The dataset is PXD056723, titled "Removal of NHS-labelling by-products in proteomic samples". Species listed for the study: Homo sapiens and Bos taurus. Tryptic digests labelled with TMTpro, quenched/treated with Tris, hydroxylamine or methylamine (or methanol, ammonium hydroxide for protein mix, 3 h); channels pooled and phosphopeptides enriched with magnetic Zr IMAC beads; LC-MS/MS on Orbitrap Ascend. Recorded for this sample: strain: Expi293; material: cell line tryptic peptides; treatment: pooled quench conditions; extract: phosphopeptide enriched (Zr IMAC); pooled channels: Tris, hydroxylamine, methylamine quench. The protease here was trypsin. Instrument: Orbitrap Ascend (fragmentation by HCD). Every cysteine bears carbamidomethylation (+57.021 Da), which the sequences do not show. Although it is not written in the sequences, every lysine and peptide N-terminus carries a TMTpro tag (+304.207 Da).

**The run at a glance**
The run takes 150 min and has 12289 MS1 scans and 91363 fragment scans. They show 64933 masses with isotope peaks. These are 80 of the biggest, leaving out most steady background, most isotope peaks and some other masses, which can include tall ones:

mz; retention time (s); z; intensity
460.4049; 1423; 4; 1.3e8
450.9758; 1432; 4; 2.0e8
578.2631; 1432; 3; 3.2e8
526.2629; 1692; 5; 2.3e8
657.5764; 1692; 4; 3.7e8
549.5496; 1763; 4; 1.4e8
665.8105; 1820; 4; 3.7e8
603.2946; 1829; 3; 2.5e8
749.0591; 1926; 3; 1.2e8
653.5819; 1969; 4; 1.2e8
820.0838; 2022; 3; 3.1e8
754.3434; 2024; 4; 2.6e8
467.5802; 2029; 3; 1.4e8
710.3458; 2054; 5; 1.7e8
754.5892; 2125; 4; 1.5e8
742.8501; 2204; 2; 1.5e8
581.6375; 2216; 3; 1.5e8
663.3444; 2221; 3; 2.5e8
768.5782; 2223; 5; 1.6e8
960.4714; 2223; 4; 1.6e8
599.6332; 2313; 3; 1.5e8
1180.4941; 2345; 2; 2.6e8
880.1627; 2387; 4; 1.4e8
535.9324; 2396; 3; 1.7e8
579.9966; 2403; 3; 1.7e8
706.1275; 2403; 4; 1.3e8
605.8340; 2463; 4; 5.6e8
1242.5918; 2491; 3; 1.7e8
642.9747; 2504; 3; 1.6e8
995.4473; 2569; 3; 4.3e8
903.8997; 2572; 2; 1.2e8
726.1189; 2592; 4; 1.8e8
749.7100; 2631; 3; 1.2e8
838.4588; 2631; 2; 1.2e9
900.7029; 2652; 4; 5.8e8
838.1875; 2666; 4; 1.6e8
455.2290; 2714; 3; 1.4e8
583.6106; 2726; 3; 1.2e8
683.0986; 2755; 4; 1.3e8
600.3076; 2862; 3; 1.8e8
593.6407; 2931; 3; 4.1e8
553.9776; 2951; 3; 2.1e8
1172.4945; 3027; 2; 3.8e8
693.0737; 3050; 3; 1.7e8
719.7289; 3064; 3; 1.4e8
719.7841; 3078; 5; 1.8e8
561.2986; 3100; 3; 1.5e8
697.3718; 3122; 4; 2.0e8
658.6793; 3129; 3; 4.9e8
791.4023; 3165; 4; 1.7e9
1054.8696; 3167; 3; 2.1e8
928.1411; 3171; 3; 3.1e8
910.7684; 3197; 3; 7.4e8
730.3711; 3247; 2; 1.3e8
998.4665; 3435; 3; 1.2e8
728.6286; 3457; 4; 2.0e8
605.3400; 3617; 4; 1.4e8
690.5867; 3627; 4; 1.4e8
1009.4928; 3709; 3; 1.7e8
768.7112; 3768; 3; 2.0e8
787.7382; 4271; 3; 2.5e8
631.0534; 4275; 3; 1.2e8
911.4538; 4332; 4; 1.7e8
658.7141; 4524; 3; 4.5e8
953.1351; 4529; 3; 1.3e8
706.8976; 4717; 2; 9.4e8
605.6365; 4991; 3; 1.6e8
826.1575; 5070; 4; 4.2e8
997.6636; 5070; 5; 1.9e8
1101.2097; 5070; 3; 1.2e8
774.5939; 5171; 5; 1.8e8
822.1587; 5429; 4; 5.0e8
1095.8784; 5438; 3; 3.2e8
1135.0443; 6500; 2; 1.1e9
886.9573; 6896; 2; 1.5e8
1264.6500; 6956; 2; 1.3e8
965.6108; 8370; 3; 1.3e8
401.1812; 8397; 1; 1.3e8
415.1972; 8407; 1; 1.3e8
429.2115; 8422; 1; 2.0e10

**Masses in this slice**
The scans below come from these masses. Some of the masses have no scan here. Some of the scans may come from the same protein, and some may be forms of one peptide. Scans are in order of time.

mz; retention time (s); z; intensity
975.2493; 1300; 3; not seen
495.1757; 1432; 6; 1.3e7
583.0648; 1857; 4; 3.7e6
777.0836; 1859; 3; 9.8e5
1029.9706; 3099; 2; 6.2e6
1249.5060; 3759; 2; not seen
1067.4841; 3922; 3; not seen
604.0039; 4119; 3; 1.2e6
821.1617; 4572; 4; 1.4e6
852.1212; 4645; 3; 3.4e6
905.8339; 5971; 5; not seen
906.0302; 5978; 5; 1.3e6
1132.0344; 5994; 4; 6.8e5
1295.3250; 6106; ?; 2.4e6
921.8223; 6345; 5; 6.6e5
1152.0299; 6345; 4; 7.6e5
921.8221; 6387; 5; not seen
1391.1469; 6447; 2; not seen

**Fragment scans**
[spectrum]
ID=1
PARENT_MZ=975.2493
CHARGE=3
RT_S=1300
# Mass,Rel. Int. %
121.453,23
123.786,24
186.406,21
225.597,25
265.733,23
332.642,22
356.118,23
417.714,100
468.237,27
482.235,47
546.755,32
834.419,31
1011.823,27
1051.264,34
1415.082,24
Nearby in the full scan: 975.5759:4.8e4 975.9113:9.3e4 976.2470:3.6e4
Fragment annotation:
834.419	b5+
Proposed peptides:
1. EAEEAGKPRLLITAAVSAGK (confidence 60%)
2. other (confidence 40%)

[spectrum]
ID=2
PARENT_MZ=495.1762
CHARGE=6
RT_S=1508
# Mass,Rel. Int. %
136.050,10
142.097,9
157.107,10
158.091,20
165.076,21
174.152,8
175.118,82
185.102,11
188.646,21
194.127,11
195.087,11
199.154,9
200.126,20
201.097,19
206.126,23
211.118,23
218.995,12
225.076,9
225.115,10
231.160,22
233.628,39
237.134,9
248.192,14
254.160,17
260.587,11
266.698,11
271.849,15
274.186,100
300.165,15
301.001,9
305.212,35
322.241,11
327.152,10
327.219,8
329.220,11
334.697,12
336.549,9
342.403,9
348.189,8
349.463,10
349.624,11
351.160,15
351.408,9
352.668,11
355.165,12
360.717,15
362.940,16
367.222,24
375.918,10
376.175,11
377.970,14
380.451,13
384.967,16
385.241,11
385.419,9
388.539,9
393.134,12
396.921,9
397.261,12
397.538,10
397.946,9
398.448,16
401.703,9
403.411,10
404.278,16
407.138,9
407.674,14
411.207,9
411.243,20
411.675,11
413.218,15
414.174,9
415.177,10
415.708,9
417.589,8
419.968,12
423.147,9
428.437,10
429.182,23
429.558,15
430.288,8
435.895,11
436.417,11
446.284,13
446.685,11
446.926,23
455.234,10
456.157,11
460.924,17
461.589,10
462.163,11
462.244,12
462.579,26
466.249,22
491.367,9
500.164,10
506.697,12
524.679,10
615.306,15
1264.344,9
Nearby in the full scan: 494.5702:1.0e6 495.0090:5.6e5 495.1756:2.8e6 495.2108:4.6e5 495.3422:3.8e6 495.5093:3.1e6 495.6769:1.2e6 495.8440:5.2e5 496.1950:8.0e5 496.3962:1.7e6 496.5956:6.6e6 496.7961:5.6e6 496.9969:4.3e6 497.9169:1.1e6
Fragment annotation: nothing assigned
Proposed peptides: no reliable match

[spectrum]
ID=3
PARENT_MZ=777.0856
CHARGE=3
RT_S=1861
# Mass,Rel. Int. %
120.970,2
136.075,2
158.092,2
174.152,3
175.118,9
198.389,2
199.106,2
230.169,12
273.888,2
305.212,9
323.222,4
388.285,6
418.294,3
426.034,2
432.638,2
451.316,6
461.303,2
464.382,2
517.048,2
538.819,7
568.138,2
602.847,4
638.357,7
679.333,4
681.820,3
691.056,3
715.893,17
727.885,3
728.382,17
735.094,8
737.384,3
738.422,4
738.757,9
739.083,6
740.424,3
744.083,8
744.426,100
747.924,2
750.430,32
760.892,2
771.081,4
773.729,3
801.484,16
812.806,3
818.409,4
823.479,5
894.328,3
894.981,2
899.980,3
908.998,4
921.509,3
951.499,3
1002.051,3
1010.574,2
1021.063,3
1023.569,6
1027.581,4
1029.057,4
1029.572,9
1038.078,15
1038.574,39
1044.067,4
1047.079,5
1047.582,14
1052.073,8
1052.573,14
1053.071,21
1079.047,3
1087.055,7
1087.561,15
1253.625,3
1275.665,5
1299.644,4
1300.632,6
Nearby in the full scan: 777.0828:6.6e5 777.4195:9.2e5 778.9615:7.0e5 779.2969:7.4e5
Fragment annotation:
451.316	y1+ +K
823.479	y5+
538.819	y7++ +PR
602.847	y8++ +Q
715.893	y10++ +PE
418.294	b1+ +L
323.222	b3++ +AR
801.484	b5-H3PO4+
1027.581	b7-H3PO4+
744.426	parent-H3PO4+++
771.081	parent-H2O+++
305.212	intact tag
Proposed peptides:
1. LARSS[Phospho]PEQPRPSTSK (confidence 90%)
2. LARS[Phospho]SPEQPRPSTSK (confidence 10%)

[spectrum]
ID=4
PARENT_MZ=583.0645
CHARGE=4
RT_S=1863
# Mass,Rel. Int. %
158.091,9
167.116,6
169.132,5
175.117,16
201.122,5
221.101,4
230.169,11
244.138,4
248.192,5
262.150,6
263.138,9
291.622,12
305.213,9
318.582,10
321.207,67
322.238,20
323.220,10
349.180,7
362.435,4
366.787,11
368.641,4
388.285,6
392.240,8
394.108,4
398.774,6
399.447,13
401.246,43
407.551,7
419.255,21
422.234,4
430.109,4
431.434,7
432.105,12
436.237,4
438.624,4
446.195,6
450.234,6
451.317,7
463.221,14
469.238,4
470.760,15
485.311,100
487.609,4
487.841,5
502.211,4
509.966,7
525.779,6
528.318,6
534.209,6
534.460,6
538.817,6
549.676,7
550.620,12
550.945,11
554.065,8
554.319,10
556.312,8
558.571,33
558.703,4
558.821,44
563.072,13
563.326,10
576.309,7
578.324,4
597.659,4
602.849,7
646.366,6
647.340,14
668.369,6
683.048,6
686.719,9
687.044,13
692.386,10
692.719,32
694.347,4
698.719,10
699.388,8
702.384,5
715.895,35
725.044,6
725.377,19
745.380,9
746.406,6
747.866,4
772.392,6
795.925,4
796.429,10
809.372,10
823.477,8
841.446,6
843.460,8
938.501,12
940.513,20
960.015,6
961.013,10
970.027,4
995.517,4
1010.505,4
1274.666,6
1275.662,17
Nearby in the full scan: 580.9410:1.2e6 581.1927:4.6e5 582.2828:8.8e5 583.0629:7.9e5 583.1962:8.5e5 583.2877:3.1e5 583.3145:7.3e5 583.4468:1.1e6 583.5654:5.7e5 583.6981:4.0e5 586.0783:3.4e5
Same neutral mass as scan 3, in a different charge state and at about the same time. Recurring here: that scan's b3++, y1+, y5+, y7++, y8++ and y10++.
Fragment annotation:
451.317	y1+ +K
823.477	y5+
538.817	y7++ +PR
602.849	y8++ +Q
715.895	y10++ +PE
323.220	b3++ +LAR
450.234	b5++ +SS[Phospho]
401.246	b5-H3PO4++
578.324	b8-H3PO4++
745.380	b10-NH3++
558.571	parent-H3PO4++++
305.213	intact tag
558.821	parent-H3PO4++++ M+1
Proposed peptides:
1. LARSS[Phospho]PEQPRPSTSK (confidence 85%)
2. other (confidence 15%)

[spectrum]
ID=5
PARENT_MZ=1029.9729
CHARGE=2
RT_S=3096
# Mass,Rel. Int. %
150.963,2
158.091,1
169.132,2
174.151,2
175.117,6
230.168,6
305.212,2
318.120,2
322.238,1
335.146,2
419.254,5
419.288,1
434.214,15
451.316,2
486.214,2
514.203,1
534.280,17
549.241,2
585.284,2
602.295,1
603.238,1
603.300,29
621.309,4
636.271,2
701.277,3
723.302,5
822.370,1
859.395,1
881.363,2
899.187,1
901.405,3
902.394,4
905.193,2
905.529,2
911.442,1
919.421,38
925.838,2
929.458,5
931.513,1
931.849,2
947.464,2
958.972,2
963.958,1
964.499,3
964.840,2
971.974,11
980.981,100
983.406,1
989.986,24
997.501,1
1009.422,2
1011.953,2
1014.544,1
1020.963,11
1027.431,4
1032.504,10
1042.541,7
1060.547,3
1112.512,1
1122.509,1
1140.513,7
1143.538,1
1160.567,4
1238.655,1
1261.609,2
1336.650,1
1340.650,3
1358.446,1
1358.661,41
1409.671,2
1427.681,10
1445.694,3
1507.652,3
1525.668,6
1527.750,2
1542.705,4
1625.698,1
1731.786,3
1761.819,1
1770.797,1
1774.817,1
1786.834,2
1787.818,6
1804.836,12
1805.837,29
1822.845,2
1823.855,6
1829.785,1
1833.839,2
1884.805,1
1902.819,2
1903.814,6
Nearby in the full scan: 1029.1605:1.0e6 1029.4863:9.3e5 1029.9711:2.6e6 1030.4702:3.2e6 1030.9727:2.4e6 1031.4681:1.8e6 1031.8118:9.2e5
Fragment annotation:
175.117	y1+ +R
335.146	y2+ +C
434.214	y3+ +V
549.241	y4+ +D
636.271	y5+ +S
723.302	y6+ +S
822.370	y7+ +V
919.421	y8+ +P
1032.504	y9+ +I
1160.567	y10+ +Q
1261.609	y11+ +T
1358.661	y12+ +P
1525.668	y13+ +S[Phospho]
419.254	b1+ +N
534.280	b2+ +D
701.277	b3+ +S[Phospho]
1027.431	b6+ +PTQ
1140.513	b7+ +I
1884.805	b14+
158.091	y1-NH3+
318.120	y2-NH3+
901.405	y8-H2O+
902.394	y8-NH3+
1143.538	y10-NH3+
1340.650	y12-H2O+
1427.681	y13-H3PO4+
1507.652	y13-H2O+
1542.705	y14-H3PO4+
603.300	b3-H3PO4+
881.363	b5-H2O+
929.458	b6-H3PO4+
1009.422	b6-H2O+
1042.541	b7-H3PO4+
1122.509	b7-H2O+
1238.655	b9-H3PO4+
1527.750	b12-H3PO4+
1786.834	b14-H3PO4+
980.981	parent-H3PO4++
1020.963	parent-H2O++
486.214	PVSSD internal
585.284	PVSSDV internal
305.212	intact tag
Proposed peptides:
1. NDS[Phospho]PTQIPVSSDVCR (confidence 99%)

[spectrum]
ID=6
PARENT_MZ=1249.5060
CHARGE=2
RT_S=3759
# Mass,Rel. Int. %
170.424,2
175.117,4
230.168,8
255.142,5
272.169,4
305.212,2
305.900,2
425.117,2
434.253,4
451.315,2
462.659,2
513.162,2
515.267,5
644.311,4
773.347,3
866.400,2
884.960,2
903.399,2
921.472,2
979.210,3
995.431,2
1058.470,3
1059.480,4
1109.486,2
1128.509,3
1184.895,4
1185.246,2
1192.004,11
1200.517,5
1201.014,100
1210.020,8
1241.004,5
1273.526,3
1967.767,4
Fragment annotation:
175.117	y1+ +R
272.169	y2+ +P
515.267	y4+ +GW
644.311	y5+ +E
773.347	y6+ +E
1058.470	y9+ +GVE
434.253	b1+ +E
866.400	b5+
995.431	b6+ +E
1273.526	b8+ +YD
255.142	y2-NH3+
1200.517	parent-H3PO4++
305.212	intact tag
1059.480	y9+ M+1
Proposed peptides:
1. ESSEEEYDS[Phospho]GVEEEGWPR (confidence 95%)

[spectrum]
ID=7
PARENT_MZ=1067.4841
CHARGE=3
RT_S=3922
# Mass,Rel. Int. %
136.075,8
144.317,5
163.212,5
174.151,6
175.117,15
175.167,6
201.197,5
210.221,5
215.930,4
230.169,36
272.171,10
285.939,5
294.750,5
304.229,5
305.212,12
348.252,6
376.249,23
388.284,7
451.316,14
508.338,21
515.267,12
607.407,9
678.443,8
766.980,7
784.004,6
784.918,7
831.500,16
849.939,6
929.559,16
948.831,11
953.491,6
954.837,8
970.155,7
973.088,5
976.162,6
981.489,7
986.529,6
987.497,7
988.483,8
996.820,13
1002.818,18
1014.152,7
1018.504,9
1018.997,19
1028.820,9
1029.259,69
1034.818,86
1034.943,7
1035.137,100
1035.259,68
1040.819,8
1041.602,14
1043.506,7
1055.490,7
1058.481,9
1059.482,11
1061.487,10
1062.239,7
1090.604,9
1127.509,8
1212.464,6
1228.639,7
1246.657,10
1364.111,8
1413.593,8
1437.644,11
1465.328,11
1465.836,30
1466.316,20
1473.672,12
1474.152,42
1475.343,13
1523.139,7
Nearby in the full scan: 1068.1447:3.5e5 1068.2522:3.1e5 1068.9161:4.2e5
Fragment annotation:
175.117	y1+ +R
272.171	y2+ +P
515.267	y4+ +GW
1058.481	y9+
376.249	b1+ +A
1127.509	y10-H3PO4+
348.252	a1+
136.075	imm Y
305.212	intact tag
1059.482	y9+ M+1
Proposed peptides:
1. APTKESSEEEYDS[Phospho]GVEEEGWPR isolated at M+1 (confidence 30%)
2. APTKESSEEEY[Phospho]DSGVEEEGWPR isolated at M+1 (confidence 25%)
3. other (confidence 45%)

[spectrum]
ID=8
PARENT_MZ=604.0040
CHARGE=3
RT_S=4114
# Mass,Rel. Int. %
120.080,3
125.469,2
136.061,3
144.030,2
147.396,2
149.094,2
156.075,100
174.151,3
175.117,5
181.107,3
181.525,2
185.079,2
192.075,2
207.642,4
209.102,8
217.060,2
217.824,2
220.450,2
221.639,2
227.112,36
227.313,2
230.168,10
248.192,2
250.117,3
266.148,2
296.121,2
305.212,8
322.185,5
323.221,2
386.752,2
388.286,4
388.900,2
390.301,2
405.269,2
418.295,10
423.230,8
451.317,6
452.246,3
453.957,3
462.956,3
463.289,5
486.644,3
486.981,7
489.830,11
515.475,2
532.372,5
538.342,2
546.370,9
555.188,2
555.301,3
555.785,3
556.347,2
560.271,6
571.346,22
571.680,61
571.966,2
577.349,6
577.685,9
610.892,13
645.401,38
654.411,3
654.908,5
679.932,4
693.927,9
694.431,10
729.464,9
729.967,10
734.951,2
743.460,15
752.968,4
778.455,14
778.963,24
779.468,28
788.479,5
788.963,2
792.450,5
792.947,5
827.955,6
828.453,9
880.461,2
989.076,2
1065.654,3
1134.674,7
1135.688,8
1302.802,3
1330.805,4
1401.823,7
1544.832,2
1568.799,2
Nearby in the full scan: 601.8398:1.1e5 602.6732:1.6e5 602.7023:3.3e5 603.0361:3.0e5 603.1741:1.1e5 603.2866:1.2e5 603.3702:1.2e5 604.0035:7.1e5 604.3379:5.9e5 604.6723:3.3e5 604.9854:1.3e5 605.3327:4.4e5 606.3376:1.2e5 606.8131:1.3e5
Fragment annotation:
156.075	y1+ +H
227.112	y2+ +A
423.230	y4+ +PV
418.295	b1+ +L
489.830	b3++ +QK
546.370	b4++ +L
610.892	b5++ +E
792.450	b8++ +S[Phospho]PV
209.102	y2-H2O+
645.401	b6-H3PO4++
693.927	b7-H3PO4++
743.460	b8-H3PO4++
390.301	a1+
571.346	parent-H3PO4+++
305.212	intact tag
694.431	b7-H3PO4++ M+1
792.947	b8++ M+1
Proposed peptides:
1. LQKLES[Phospho]PVAH (confidence 99%)

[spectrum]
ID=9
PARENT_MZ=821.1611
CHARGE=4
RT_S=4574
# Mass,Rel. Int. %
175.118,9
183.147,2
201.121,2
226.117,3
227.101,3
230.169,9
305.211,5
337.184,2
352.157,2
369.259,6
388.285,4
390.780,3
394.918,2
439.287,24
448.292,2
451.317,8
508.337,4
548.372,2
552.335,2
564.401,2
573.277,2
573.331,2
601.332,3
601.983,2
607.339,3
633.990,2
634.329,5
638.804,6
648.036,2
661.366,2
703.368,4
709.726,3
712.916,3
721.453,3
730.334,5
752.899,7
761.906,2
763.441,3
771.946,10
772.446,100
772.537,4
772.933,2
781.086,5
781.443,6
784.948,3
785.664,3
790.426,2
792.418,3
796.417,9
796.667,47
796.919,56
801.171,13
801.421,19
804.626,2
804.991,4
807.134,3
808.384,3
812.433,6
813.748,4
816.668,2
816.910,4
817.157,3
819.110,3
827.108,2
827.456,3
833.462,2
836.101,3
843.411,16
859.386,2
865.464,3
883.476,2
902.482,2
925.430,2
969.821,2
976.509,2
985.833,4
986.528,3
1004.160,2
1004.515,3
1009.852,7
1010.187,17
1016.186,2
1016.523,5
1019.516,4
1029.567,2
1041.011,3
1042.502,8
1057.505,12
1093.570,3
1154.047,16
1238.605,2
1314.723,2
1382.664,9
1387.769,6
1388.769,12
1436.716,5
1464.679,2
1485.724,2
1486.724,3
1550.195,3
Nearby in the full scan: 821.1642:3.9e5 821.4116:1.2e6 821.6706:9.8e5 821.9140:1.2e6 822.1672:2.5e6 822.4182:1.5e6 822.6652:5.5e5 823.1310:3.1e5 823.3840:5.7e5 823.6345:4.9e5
Fragment annotation:
175.118	y1+ +R
730.334	y6+
843.411	y7+ +L
1057.505	y9+ +VD
1382.664	y12+ +PID
1041.011	y19++
1154.047	y21++ +PE
369.259	b1++ +K
601.332	b5++
633.990	b12+++
813.748	b17+++
969.821	b21+++
439.287	b3-H3PO4++
552.335	b5-H3PO4++
796.667	parent-H3PO4++++
816.668	parent-H2O++++
816.910	parent-NH3++++
305.211	intact tag
634.329	b12+++ M+1
796.919	parent-H3PO4++++ M+1
817.157	parent-NH3++++ M+1
Proposed peptides:
1. KAS[Phospho]PEAASTPRDPIDVDLPEEAER (confidence 90%)

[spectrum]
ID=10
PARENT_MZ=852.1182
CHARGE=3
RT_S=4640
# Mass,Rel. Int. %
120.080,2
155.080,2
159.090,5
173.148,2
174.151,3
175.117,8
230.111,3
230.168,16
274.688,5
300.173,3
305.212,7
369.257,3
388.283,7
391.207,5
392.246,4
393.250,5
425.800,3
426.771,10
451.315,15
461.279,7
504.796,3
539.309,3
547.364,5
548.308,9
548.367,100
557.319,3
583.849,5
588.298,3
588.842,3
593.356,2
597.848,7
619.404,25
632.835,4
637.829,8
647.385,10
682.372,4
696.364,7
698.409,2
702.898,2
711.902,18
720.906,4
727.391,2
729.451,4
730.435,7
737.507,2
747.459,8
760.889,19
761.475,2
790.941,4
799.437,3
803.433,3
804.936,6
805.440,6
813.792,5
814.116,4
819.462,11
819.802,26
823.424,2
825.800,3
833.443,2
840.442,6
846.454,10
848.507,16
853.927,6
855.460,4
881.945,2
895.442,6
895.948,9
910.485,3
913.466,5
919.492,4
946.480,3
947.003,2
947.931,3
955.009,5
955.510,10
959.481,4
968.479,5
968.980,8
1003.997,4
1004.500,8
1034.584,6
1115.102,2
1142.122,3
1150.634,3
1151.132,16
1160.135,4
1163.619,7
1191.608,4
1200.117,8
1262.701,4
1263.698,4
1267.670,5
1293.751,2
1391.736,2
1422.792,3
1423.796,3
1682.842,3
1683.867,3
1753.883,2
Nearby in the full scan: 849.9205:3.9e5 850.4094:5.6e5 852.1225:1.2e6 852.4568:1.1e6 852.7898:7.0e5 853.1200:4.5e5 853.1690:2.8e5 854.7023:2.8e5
Fragment annotation:
451.315	y1+ +K
548.367	y2+ +P
274.688	y2++
619.404	y3+ +A
747.459	y4+ +Q
848.507	y5+ +T
1034.584	y6+ +W
1163.619	y7+ +E
1262.701	y8+ +V
737.507	b1+ +K
369.257	b1++
426.771	b2++ +D
1391.736	b7+
696.364	b7++
760.889	b8++ +E
853.927	b9++ +W
968.479	b11++ +TQ
1003.997	b12++ +A
729.451	y4-H2O+
730.435	y4-NH3+
461.279	b3-H3PO4++
504.796	b4-H3PO4++
548.308	b5-H3PO4++
588.298	b5-H2O++
597.848	b6-H3PO4++
637.829	b6-H2O++
1293.751	b7-H3PO4+
647.385	b7-H3PO4++
1422.792	b8-H3PO4+
711.902	b8-H3PO4++
804.936	b9-H3PO4++
855.460	b10-H3PO4++
895.442	b10-H2O++
919.492	b11-H3PO4++
959.481	b11-H2O++
955.009	b12-H3PO4++
819.462	parent-H3PO4+++
230.111	TQ internal
159.090	imm W
305.212	intact tag
805.440	b9-H3PO4++ M+1
819.802	parent-H3PO4+++ M+1
895.948	b10-H2O++ M+1
955.510	b12-H3PO4++ M+1
968.980	b11++ M+1
1004.500	b12++ M+1
1263.698	y8+ M+1
1423.796	b8-H3PO4+ M+1
Proposed peptides:
1. KDS[Phospho]SSVVEWTQAPK (confidence 85%)
2. KDSS[Phospho]SVVEWTQAPK (confidence 10%)

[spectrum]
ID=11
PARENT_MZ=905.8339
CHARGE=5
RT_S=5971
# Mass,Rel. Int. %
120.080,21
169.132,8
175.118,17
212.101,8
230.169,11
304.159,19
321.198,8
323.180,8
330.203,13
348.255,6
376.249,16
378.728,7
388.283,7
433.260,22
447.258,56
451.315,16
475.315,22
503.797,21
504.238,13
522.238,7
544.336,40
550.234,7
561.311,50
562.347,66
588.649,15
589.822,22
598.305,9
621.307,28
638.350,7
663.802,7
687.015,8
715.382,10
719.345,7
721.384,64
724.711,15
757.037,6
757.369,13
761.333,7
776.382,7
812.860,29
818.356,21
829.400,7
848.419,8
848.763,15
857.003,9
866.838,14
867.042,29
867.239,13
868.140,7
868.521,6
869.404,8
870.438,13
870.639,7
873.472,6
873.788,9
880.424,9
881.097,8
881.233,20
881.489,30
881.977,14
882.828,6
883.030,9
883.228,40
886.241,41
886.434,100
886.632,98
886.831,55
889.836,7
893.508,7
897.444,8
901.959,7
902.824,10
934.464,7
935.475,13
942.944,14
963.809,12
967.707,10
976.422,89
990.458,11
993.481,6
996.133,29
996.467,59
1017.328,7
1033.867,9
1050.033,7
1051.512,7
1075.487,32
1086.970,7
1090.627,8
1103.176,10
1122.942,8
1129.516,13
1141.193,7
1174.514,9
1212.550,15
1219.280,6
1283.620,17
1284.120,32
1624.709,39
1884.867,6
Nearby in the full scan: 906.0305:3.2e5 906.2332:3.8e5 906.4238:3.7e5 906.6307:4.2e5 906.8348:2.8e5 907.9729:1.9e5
Fragment annotation:
175.118	y1+ +R
304.159	y2+ +E
504.238	y4+ +AE
761.333	y7+ +AGE
818.356	y8+ +G
976.422	y10+ +AS
1075.487	y11+ +V
1212.550	y12+ +H
663.802	y13++ +N
1624.709	y16+ +PNS
812.860	y16++
869.404	y17++ +L
1884.867	y18+ +F
942.944	y18++
1283.620	y25++
996.133	y28+++ +PRS[Phospho]
376.249	b1+ +A
475.315	b2+ +V
562.347	b3+ +S
893.508	b6+ +PPH
447.258	b6++
503.797	b7++ +L
561.311	b8++ +D
589.822	b9++ +G
638.350	b10++ +P
598.305	b14+++
719.345	b17+++ +S[Phospho]PV
757.037	b18+++ +I
881.097	b22+++
544.336	b3-H2O+
721.384	b12-H3PO4++
348.255	a1+
886.241	parent-H3PO4^5
212.101	PN internal
550.234	PNSNH internal
120.080	imm F
757.369	b18+++ M+1
886.434	parent-H3PO4^5 M+1
886.632	parent-H3PO4^5 M+2
886.831	parent-H3PO4^5 M+3
996.467	y28+++ M+1
1284.120	y25++ M+1
Proposed peptides:
1. AVSPPHLDGPPS[Phospho]PRS[Phospho]PVIGSEVFLPNSNHVASGAGEAEER (confidence 90%)
2. AVSPPHLDGPPS[Phospho]PRSPVIGS[Phospho]EVFLPNSNHVASGAGEAEER (confidence 5%)

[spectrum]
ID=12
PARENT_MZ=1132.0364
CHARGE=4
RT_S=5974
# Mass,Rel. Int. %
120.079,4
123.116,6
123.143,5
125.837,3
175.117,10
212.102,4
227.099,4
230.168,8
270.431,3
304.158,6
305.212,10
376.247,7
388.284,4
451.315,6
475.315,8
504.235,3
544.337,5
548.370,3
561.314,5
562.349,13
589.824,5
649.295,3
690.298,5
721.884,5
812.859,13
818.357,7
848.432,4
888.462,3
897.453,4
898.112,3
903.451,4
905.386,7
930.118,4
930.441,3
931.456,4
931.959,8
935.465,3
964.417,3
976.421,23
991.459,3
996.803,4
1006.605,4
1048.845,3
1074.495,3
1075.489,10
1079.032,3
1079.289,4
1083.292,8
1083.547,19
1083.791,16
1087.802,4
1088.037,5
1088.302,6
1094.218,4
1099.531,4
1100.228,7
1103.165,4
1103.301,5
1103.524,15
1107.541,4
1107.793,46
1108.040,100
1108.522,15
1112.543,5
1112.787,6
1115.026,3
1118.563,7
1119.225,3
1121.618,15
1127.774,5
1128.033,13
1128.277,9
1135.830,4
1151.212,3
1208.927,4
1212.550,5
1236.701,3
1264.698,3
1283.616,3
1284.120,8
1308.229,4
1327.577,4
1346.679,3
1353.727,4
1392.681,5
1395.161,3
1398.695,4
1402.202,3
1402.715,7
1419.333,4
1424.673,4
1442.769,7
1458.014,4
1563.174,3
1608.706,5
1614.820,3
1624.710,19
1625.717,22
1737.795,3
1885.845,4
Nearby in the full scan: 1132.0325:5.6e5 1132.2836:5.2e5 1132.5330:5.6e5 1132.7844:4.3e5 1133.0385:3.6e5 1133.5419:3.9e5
The same neutral mass as scan 11, at another charge and at about the same time. Shared peaks include that scan's y4+, y8+, y10+, y11+, y12+, y16+, y16++ and y25++.
Fragment annotation:
175.117	y1+ +R
304.158	y2+ +E
504.235	y4+ +AE
690.298	y6+ +GE
818.357	y8+ +GA
905.386	y9+ +S
976.421	y10+ +A
1075.489	y11+ +V
1212.550	y12+ +H
1624.710	y16+
812.859	y16++
1737.795	y17+ +L
1283.616	y25++
1625.717	y30++
376.247	b1+ +A
475.315	b2+ +V
562.349	b3+ +S
1121.618	b8+
561.314	b8++
589.824	b9++ +G
930.118	b23+++
544.337	b3-H2O+
931.456	b15-H3PO4++
1402.202	b24-H3PO4++
1107.541	parent-H3PO4++++
1127.774	parent-NH3++++
649.295	PNSNHV internal
120.079	imm F
305.212	intact tag
931.959	b15-H3PO4++ M+1
1128.033	parent-NH3++++ M+1
1128.277	parent-NH3++++ M+2
1284.120	y25++ M+1
1402.715	b24-H3PO4++ M+1
Proposed peptides:
1. AVSPPHLDGPPS[Phospho]PRS[Phospho]PVIGSEVFLPNSNHVASGAGEAEER (confidence 85%)
2. other (confidence 15%)

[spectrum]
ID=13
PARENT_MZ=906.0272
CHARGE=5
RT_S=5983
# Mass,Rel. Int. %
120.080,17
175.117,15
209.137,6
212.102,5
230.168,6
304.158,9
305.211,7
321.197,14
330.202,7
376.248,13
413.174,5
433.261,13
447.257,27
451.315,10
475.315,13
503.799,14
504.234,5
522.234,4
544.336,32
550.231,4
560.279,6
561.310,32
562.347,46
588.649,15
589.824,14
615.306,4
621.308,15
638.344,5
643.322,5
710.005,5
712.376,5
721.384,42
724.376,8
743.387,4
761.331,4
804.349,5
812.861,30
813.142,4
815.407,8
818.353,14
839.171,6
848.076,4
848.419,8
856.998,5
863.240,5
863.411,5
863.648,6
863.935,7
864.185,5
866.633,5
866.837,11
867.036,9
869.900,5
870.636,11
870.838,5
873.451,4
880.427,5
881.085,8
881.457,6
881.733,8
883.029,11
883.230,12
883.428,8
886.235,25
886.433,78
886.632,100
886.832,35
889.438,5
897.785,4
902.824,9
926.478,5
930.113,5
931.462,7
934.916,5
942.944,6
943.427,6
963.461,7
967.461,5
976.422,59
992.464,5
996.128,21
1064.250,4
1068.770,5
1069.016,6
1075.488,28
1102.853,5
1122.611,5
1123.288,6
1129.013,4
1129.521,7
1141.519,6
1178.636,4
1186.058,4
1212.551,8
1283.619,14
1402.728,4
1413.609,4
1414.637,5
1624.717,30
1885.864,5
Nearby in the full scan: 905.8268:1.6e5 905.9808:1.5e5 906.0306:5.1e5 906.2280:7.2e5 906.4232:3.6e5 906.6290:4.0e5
Fragment annotation:
175.117	y1+ +R
304.158	y2+ +E
504.234	y4+ +AE
761.331	y7+ +AGE
818.353	y8+ +G
976.422	y10+ +AS
1075.488	y11+ +V
1212.551	y12+ +H
1413.609	y14+ +SN
1624.717	y16+ +PN
812.861	y16++
942.944	y18++ +FL
992.464	y19++ +V
1129.013	y22++ +GSE
1283.619	y25++ +PVI
996.128	y28+++ +PRS[Phospho]
376.248	b1+ +A
475.315	b2+ +V
562.347	b3+ +S
447.257	b6++ +PPH
503.799	b7++ +L
561.310	b8++ +D
1178.636	b9+ +G
589.824	b9++
638.344	b10++ +P
848.076	b21+++
881.085	b22+++ +V
930.113	b23+++ +F
804.349	y16-NH3++
544.336	b3-H2O+
721.384	b12-H3PO4++
931.462	b15-H3PO4++
886.235	parent-H3PO4^5
212.102	PN internal
413.174	PNSN internal
550.231	PNSNH internal
560.279	PPHLD internal
120.080	imm F
305.211	intact tag
886.433	parent-H3PO4^5 M+1
886.632	parent-H3PO4^5 M+2
886.832	parent-H3PO4^5 M+3
1129.521	y22++ M+1
Proposed peptides:
1. AVSPPHLDGPPS[Phospho]PRS[Phospho]PVIGSEVFLPNSNHVASGAGEAEER isolated at M+1 (confidence 98%)

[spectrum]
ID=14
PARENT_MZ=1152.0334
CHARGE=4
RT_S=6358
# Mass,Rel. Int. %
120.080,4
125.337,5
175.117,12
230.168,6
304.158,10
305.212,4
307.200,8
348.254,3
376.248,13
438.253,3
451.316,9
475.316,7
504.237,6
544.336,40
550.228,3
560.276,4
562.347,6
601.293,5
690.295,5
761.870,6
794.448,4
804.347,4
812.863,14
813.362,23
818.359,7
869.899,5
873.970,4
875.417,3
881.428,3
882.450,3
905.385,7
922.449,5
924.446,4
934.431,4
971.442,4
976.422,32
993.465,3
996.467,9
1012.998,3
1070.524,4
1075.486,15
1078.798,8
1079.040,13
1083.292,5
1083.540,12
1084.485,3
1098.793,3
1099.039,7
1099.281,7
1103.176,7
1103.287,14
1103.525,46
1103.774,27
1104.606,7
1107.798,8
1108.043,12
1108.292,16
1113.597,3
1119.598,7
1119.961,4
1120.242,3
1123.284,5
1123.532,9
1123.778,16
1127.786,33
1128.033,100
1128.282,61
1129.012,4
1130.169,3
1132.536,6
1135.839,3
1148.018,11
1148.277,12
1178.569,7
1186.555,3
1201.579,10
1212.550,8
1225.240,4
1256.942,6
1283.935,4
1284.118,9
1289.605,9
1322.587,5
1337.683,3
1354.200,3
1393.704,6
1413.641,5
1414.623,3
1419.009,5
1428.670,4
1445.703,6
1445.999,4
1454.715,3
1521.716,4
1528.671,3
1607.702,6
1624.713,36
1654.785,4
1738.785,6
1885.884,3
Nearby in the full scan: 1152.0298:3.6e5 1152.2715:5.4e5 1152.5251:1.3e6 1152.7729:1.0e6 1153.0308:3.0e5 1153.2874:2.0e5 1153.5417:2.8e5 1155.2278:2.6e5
Compared with scan 11, the neutral mass is about 79.97 Da heavier. Recurring here: scan 11's y2+, y4+, y8+, y10+, y11+, y12+, y16+ and y16++. Moved by the same mass, divided by the ion's charge: that scan's b8++ to 601.293.
Fragment annotation:
175.117	y1+ +R
304.158	y2+ +E
504.237	y4+ +AE
690.295	y6+ +GE
818.359	y8+ +GA
905.385	y9+ +S
976.422	y10+ +A
1075.486	y11+ +V
1212.550	y12+ +H
1624.713	y16+
812.863	y16++
1129.012	y22++
376.248	b1+ +A
475.316	b2+ +V
1201.579	b8+
601.293	b8++
1607.702	y16-NH3+
804.347	y16-NH3++
934.431	y18-NH3++
544.336	b3-H3PO4+
438.253	b6-H3PO4++
1521.716	b12-H3PO4+
971.442	b15-H3PO4++
348.254	a1+
550.228	PNSNH internal
560.276	PPHLD internal
120.080	imm F
305.212	intact tag
813.362	y16++ M+1
Proposed peptides:
1. AVS[Phospho]PPHLDGPPS[Phospho]PRS[Phospho]PVIGSEVFLPNSNHVASGAGEAEER (confidence 90%)

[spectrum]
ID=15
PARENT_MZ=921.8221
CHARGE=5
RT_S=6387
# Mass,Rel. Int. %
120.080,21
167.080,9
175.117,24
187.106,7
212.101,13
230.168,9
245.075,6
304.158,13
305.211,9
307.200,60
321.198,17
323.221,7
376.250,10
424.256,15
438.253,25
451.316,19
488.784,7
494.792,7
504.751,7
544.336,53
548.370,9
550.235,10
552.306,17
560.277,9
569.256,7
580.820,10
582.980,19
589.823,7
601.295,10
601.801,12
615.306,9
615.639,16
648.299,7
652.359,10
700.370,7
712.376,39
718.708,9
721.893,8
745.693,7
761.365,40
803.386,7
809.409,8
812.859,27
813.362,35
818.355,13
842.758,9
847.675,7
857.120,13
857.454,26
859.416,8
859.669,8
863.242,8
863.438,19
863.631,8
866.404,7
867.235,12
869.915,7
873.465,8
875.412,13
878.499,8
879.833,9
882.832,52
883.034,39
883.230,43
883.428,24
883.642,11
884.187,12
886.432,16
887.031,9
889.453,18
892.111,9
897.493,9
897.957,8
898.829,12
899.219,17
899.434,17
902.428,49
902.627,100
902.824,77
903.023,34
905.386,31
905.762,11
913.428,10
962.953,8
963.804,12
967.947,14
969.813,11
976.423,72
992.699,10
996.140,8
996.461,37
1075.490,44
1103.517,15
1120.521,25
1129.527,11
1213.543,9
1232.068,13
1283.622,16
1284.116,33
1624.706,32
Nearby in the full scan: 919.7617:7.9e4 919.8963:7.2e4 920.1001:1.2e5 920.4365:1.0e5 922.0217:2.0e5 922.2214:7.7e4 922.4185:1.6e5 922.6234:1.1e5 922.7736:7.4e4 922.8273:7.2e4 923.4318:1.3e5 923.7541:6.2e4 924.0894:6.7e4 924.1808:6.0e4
The same neutral mass as scan 14, in a different charge state and at about the same time. Shared peaks include scan 14's y1+, y2+, y8+, y9+, y10+, y11+, y16+ and y16++.
Fragment annotation:
175.117	y1+ +R
304.158	y2+ +E
818.355	y8+
905.386	y9+ +S
976.423	y10+ +A
1075.490	y11+ +V
1624.706	y16+
812.859	y16++
1283.622	y25++
376.250	b1+ +A
601.295	b8++
544.336	b3-H3PO4+
438.253	b6-H3PO4++
494.792	b7-H3PO4++
552.306	b8-H3PO4++
580.820	b9-H3PO4++
761.365	b12-H3PO4++
550.235	PNSNH internal
560.277	PPHLD internal
120.080	imm F
305.211	intact tag
601.801	b8++ M+1
813.362	y16++ M+1
1284.116	y25++ M+1
Proposed peptides:
1. AVS[Phospho]PPHLDGPPS[Phospho]PRS[Phospho]PVIGSEVFLPNSNHVASGAGEAEER (confidence 70%)
2. AVS[Phospho]PPHLDGPPS[Phospho]PRSPVIGS[Phospho]EVFLPNSNHVASGAGEAEER (confidence 10%)
3. other (confidence 20%)

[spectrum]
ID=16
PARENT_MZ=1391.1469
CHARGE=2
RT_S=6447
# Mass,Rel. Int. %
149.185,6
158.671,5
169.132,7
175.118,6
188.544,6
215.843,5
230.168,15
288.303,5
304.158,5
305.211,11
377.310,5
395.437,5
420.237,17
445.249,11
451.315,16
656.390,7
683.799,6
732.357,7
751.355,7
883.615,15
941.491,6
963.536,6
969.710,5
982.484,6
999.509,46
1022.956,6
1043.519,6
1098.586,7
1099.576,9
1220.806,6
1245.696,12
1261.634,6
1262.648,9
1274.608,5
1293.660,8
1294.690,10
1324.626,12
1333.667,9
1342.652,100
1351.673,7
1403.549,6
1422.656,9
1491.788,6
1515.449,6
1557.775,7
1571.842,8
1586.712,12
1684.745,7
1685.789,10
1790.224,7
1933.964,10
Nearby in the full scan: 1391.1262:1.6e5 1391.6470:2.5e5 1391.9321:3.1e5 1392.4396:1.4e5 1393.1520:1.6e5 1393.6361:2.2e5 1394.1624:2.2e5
Fragment annotation:
175.118	y1+ +R
445.249	y4+ +GNV
732.357	y7+ +SAE
999.509	y10+ +PGI
1098.586	y11+ +V
1261.634	y12+ +Y
420.237	b1+ +D
982.484	y10-NH3+
751.355	b4-H3PO4+
1403.549	b9-H2O+
1422.656	b10-H3PO4+
305.211	intact tag
1262.648	y12+ M+1
Proposed peptides:
1. DFS[Phospho]DEEQSVVYVPGISAEGNVR (confidence 85%)
2. DFSDEEQS[Phospho]VVYVPGISAEGNVR (confidence 5%)

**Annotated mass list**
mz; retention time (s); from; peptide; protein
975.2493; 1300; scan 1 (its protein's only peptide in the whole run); EAEEAGKPRLLITAAVSAGK (uncertain); GH18 domain-containing protein (A0A3Q1M5S2), if the peptide is right (rests on one peptide)
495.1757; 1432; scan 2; unassigned; -
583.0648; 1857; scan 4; LARSS[Phospho]PEQPRPSTSK; PML
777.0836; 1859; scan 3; LARSS[Phospho]PEQPRPSTSK (site uncertain); PML
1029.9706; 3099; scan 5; NDS[Phospho]PTQIPVSSDVCR; TBC1D15
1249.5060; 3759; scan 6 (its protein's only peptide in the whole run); ESSEEEYDS[Phospho]GVEEEGWPR; CLPX (rests on one peptide)
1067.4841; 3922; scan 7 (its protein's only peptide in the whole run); APTKESSEEEYDS[Phospho]GVEEEGWPR isolated at M+1 (only a guess); CLPX, if the peptide is right (rests on one peptide)
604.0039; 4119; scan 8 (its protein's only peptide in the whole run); LQKLES[Phospho]PVAH; SYVN1 (rests on one peptide)
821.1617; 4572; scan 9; KAS[Phospho]PEAASTPRDPIDVDLPEEAER; PML
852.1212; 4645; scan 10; KDS[Phospho]SSVVEWTQAPK (site uncertain); TBC1D15
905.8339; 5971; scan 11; AVSPPHLDGPPS[Phospho]PRS[Phospho]PVIGSEVFLPNSNHVASGAGEAEER (site uncertain); PML
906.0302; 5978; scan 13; AVSPPHLDGPPS[Phospho]PRS[Phospho]PVIGSEVFLPNSNHVASGAGEAEER isolated at M+1; PML
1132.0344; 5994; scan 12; AVSPPHLDGPPS[Phospho]PRS[Phospho]PVIGSEVFLPNSNHVASGAGEAEER; PML
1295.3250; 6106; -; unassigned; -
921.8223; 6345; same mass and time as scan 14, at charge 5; AVS[Phospho]PPHLDGPPS[Phospho]PRS[Phospho]PVIGSEVFLPNSNHVASGAGEAEER; PML
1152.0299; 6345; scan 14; AVS[Phospho]PPHLDGPPS[Phospho]PRS[Phospho]PVIGSEVFLPNSNHVASGAGEAEER; PML
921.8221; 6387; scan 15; AVS[Phospho]PPHLDGPPS[Phospho]PRS[Phospho]PVIGSEVFLPNSNHVASGAGEAEER (site uncertain); PML
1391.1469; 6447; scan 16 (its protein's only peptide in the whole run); DFS[Phospho]DEEQSVVYVPGISAEGNVR (site uncertain); KIAA1328 (rests on one peptide)

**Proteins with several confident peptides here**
- Scans 3, 4, 9, 11, 12, 13, 14 and 15: 3 peptides of Protein PML (PML, P29590). These scans cover residues 401-424 and 501-555 of its 882 residues.
- Scans 5 and 10: 2 peptides of TBC1 domain family member 15 (TBC1D15, Q8TC07). These scans cover residues 68-81 and 673-687 of its 691 residues.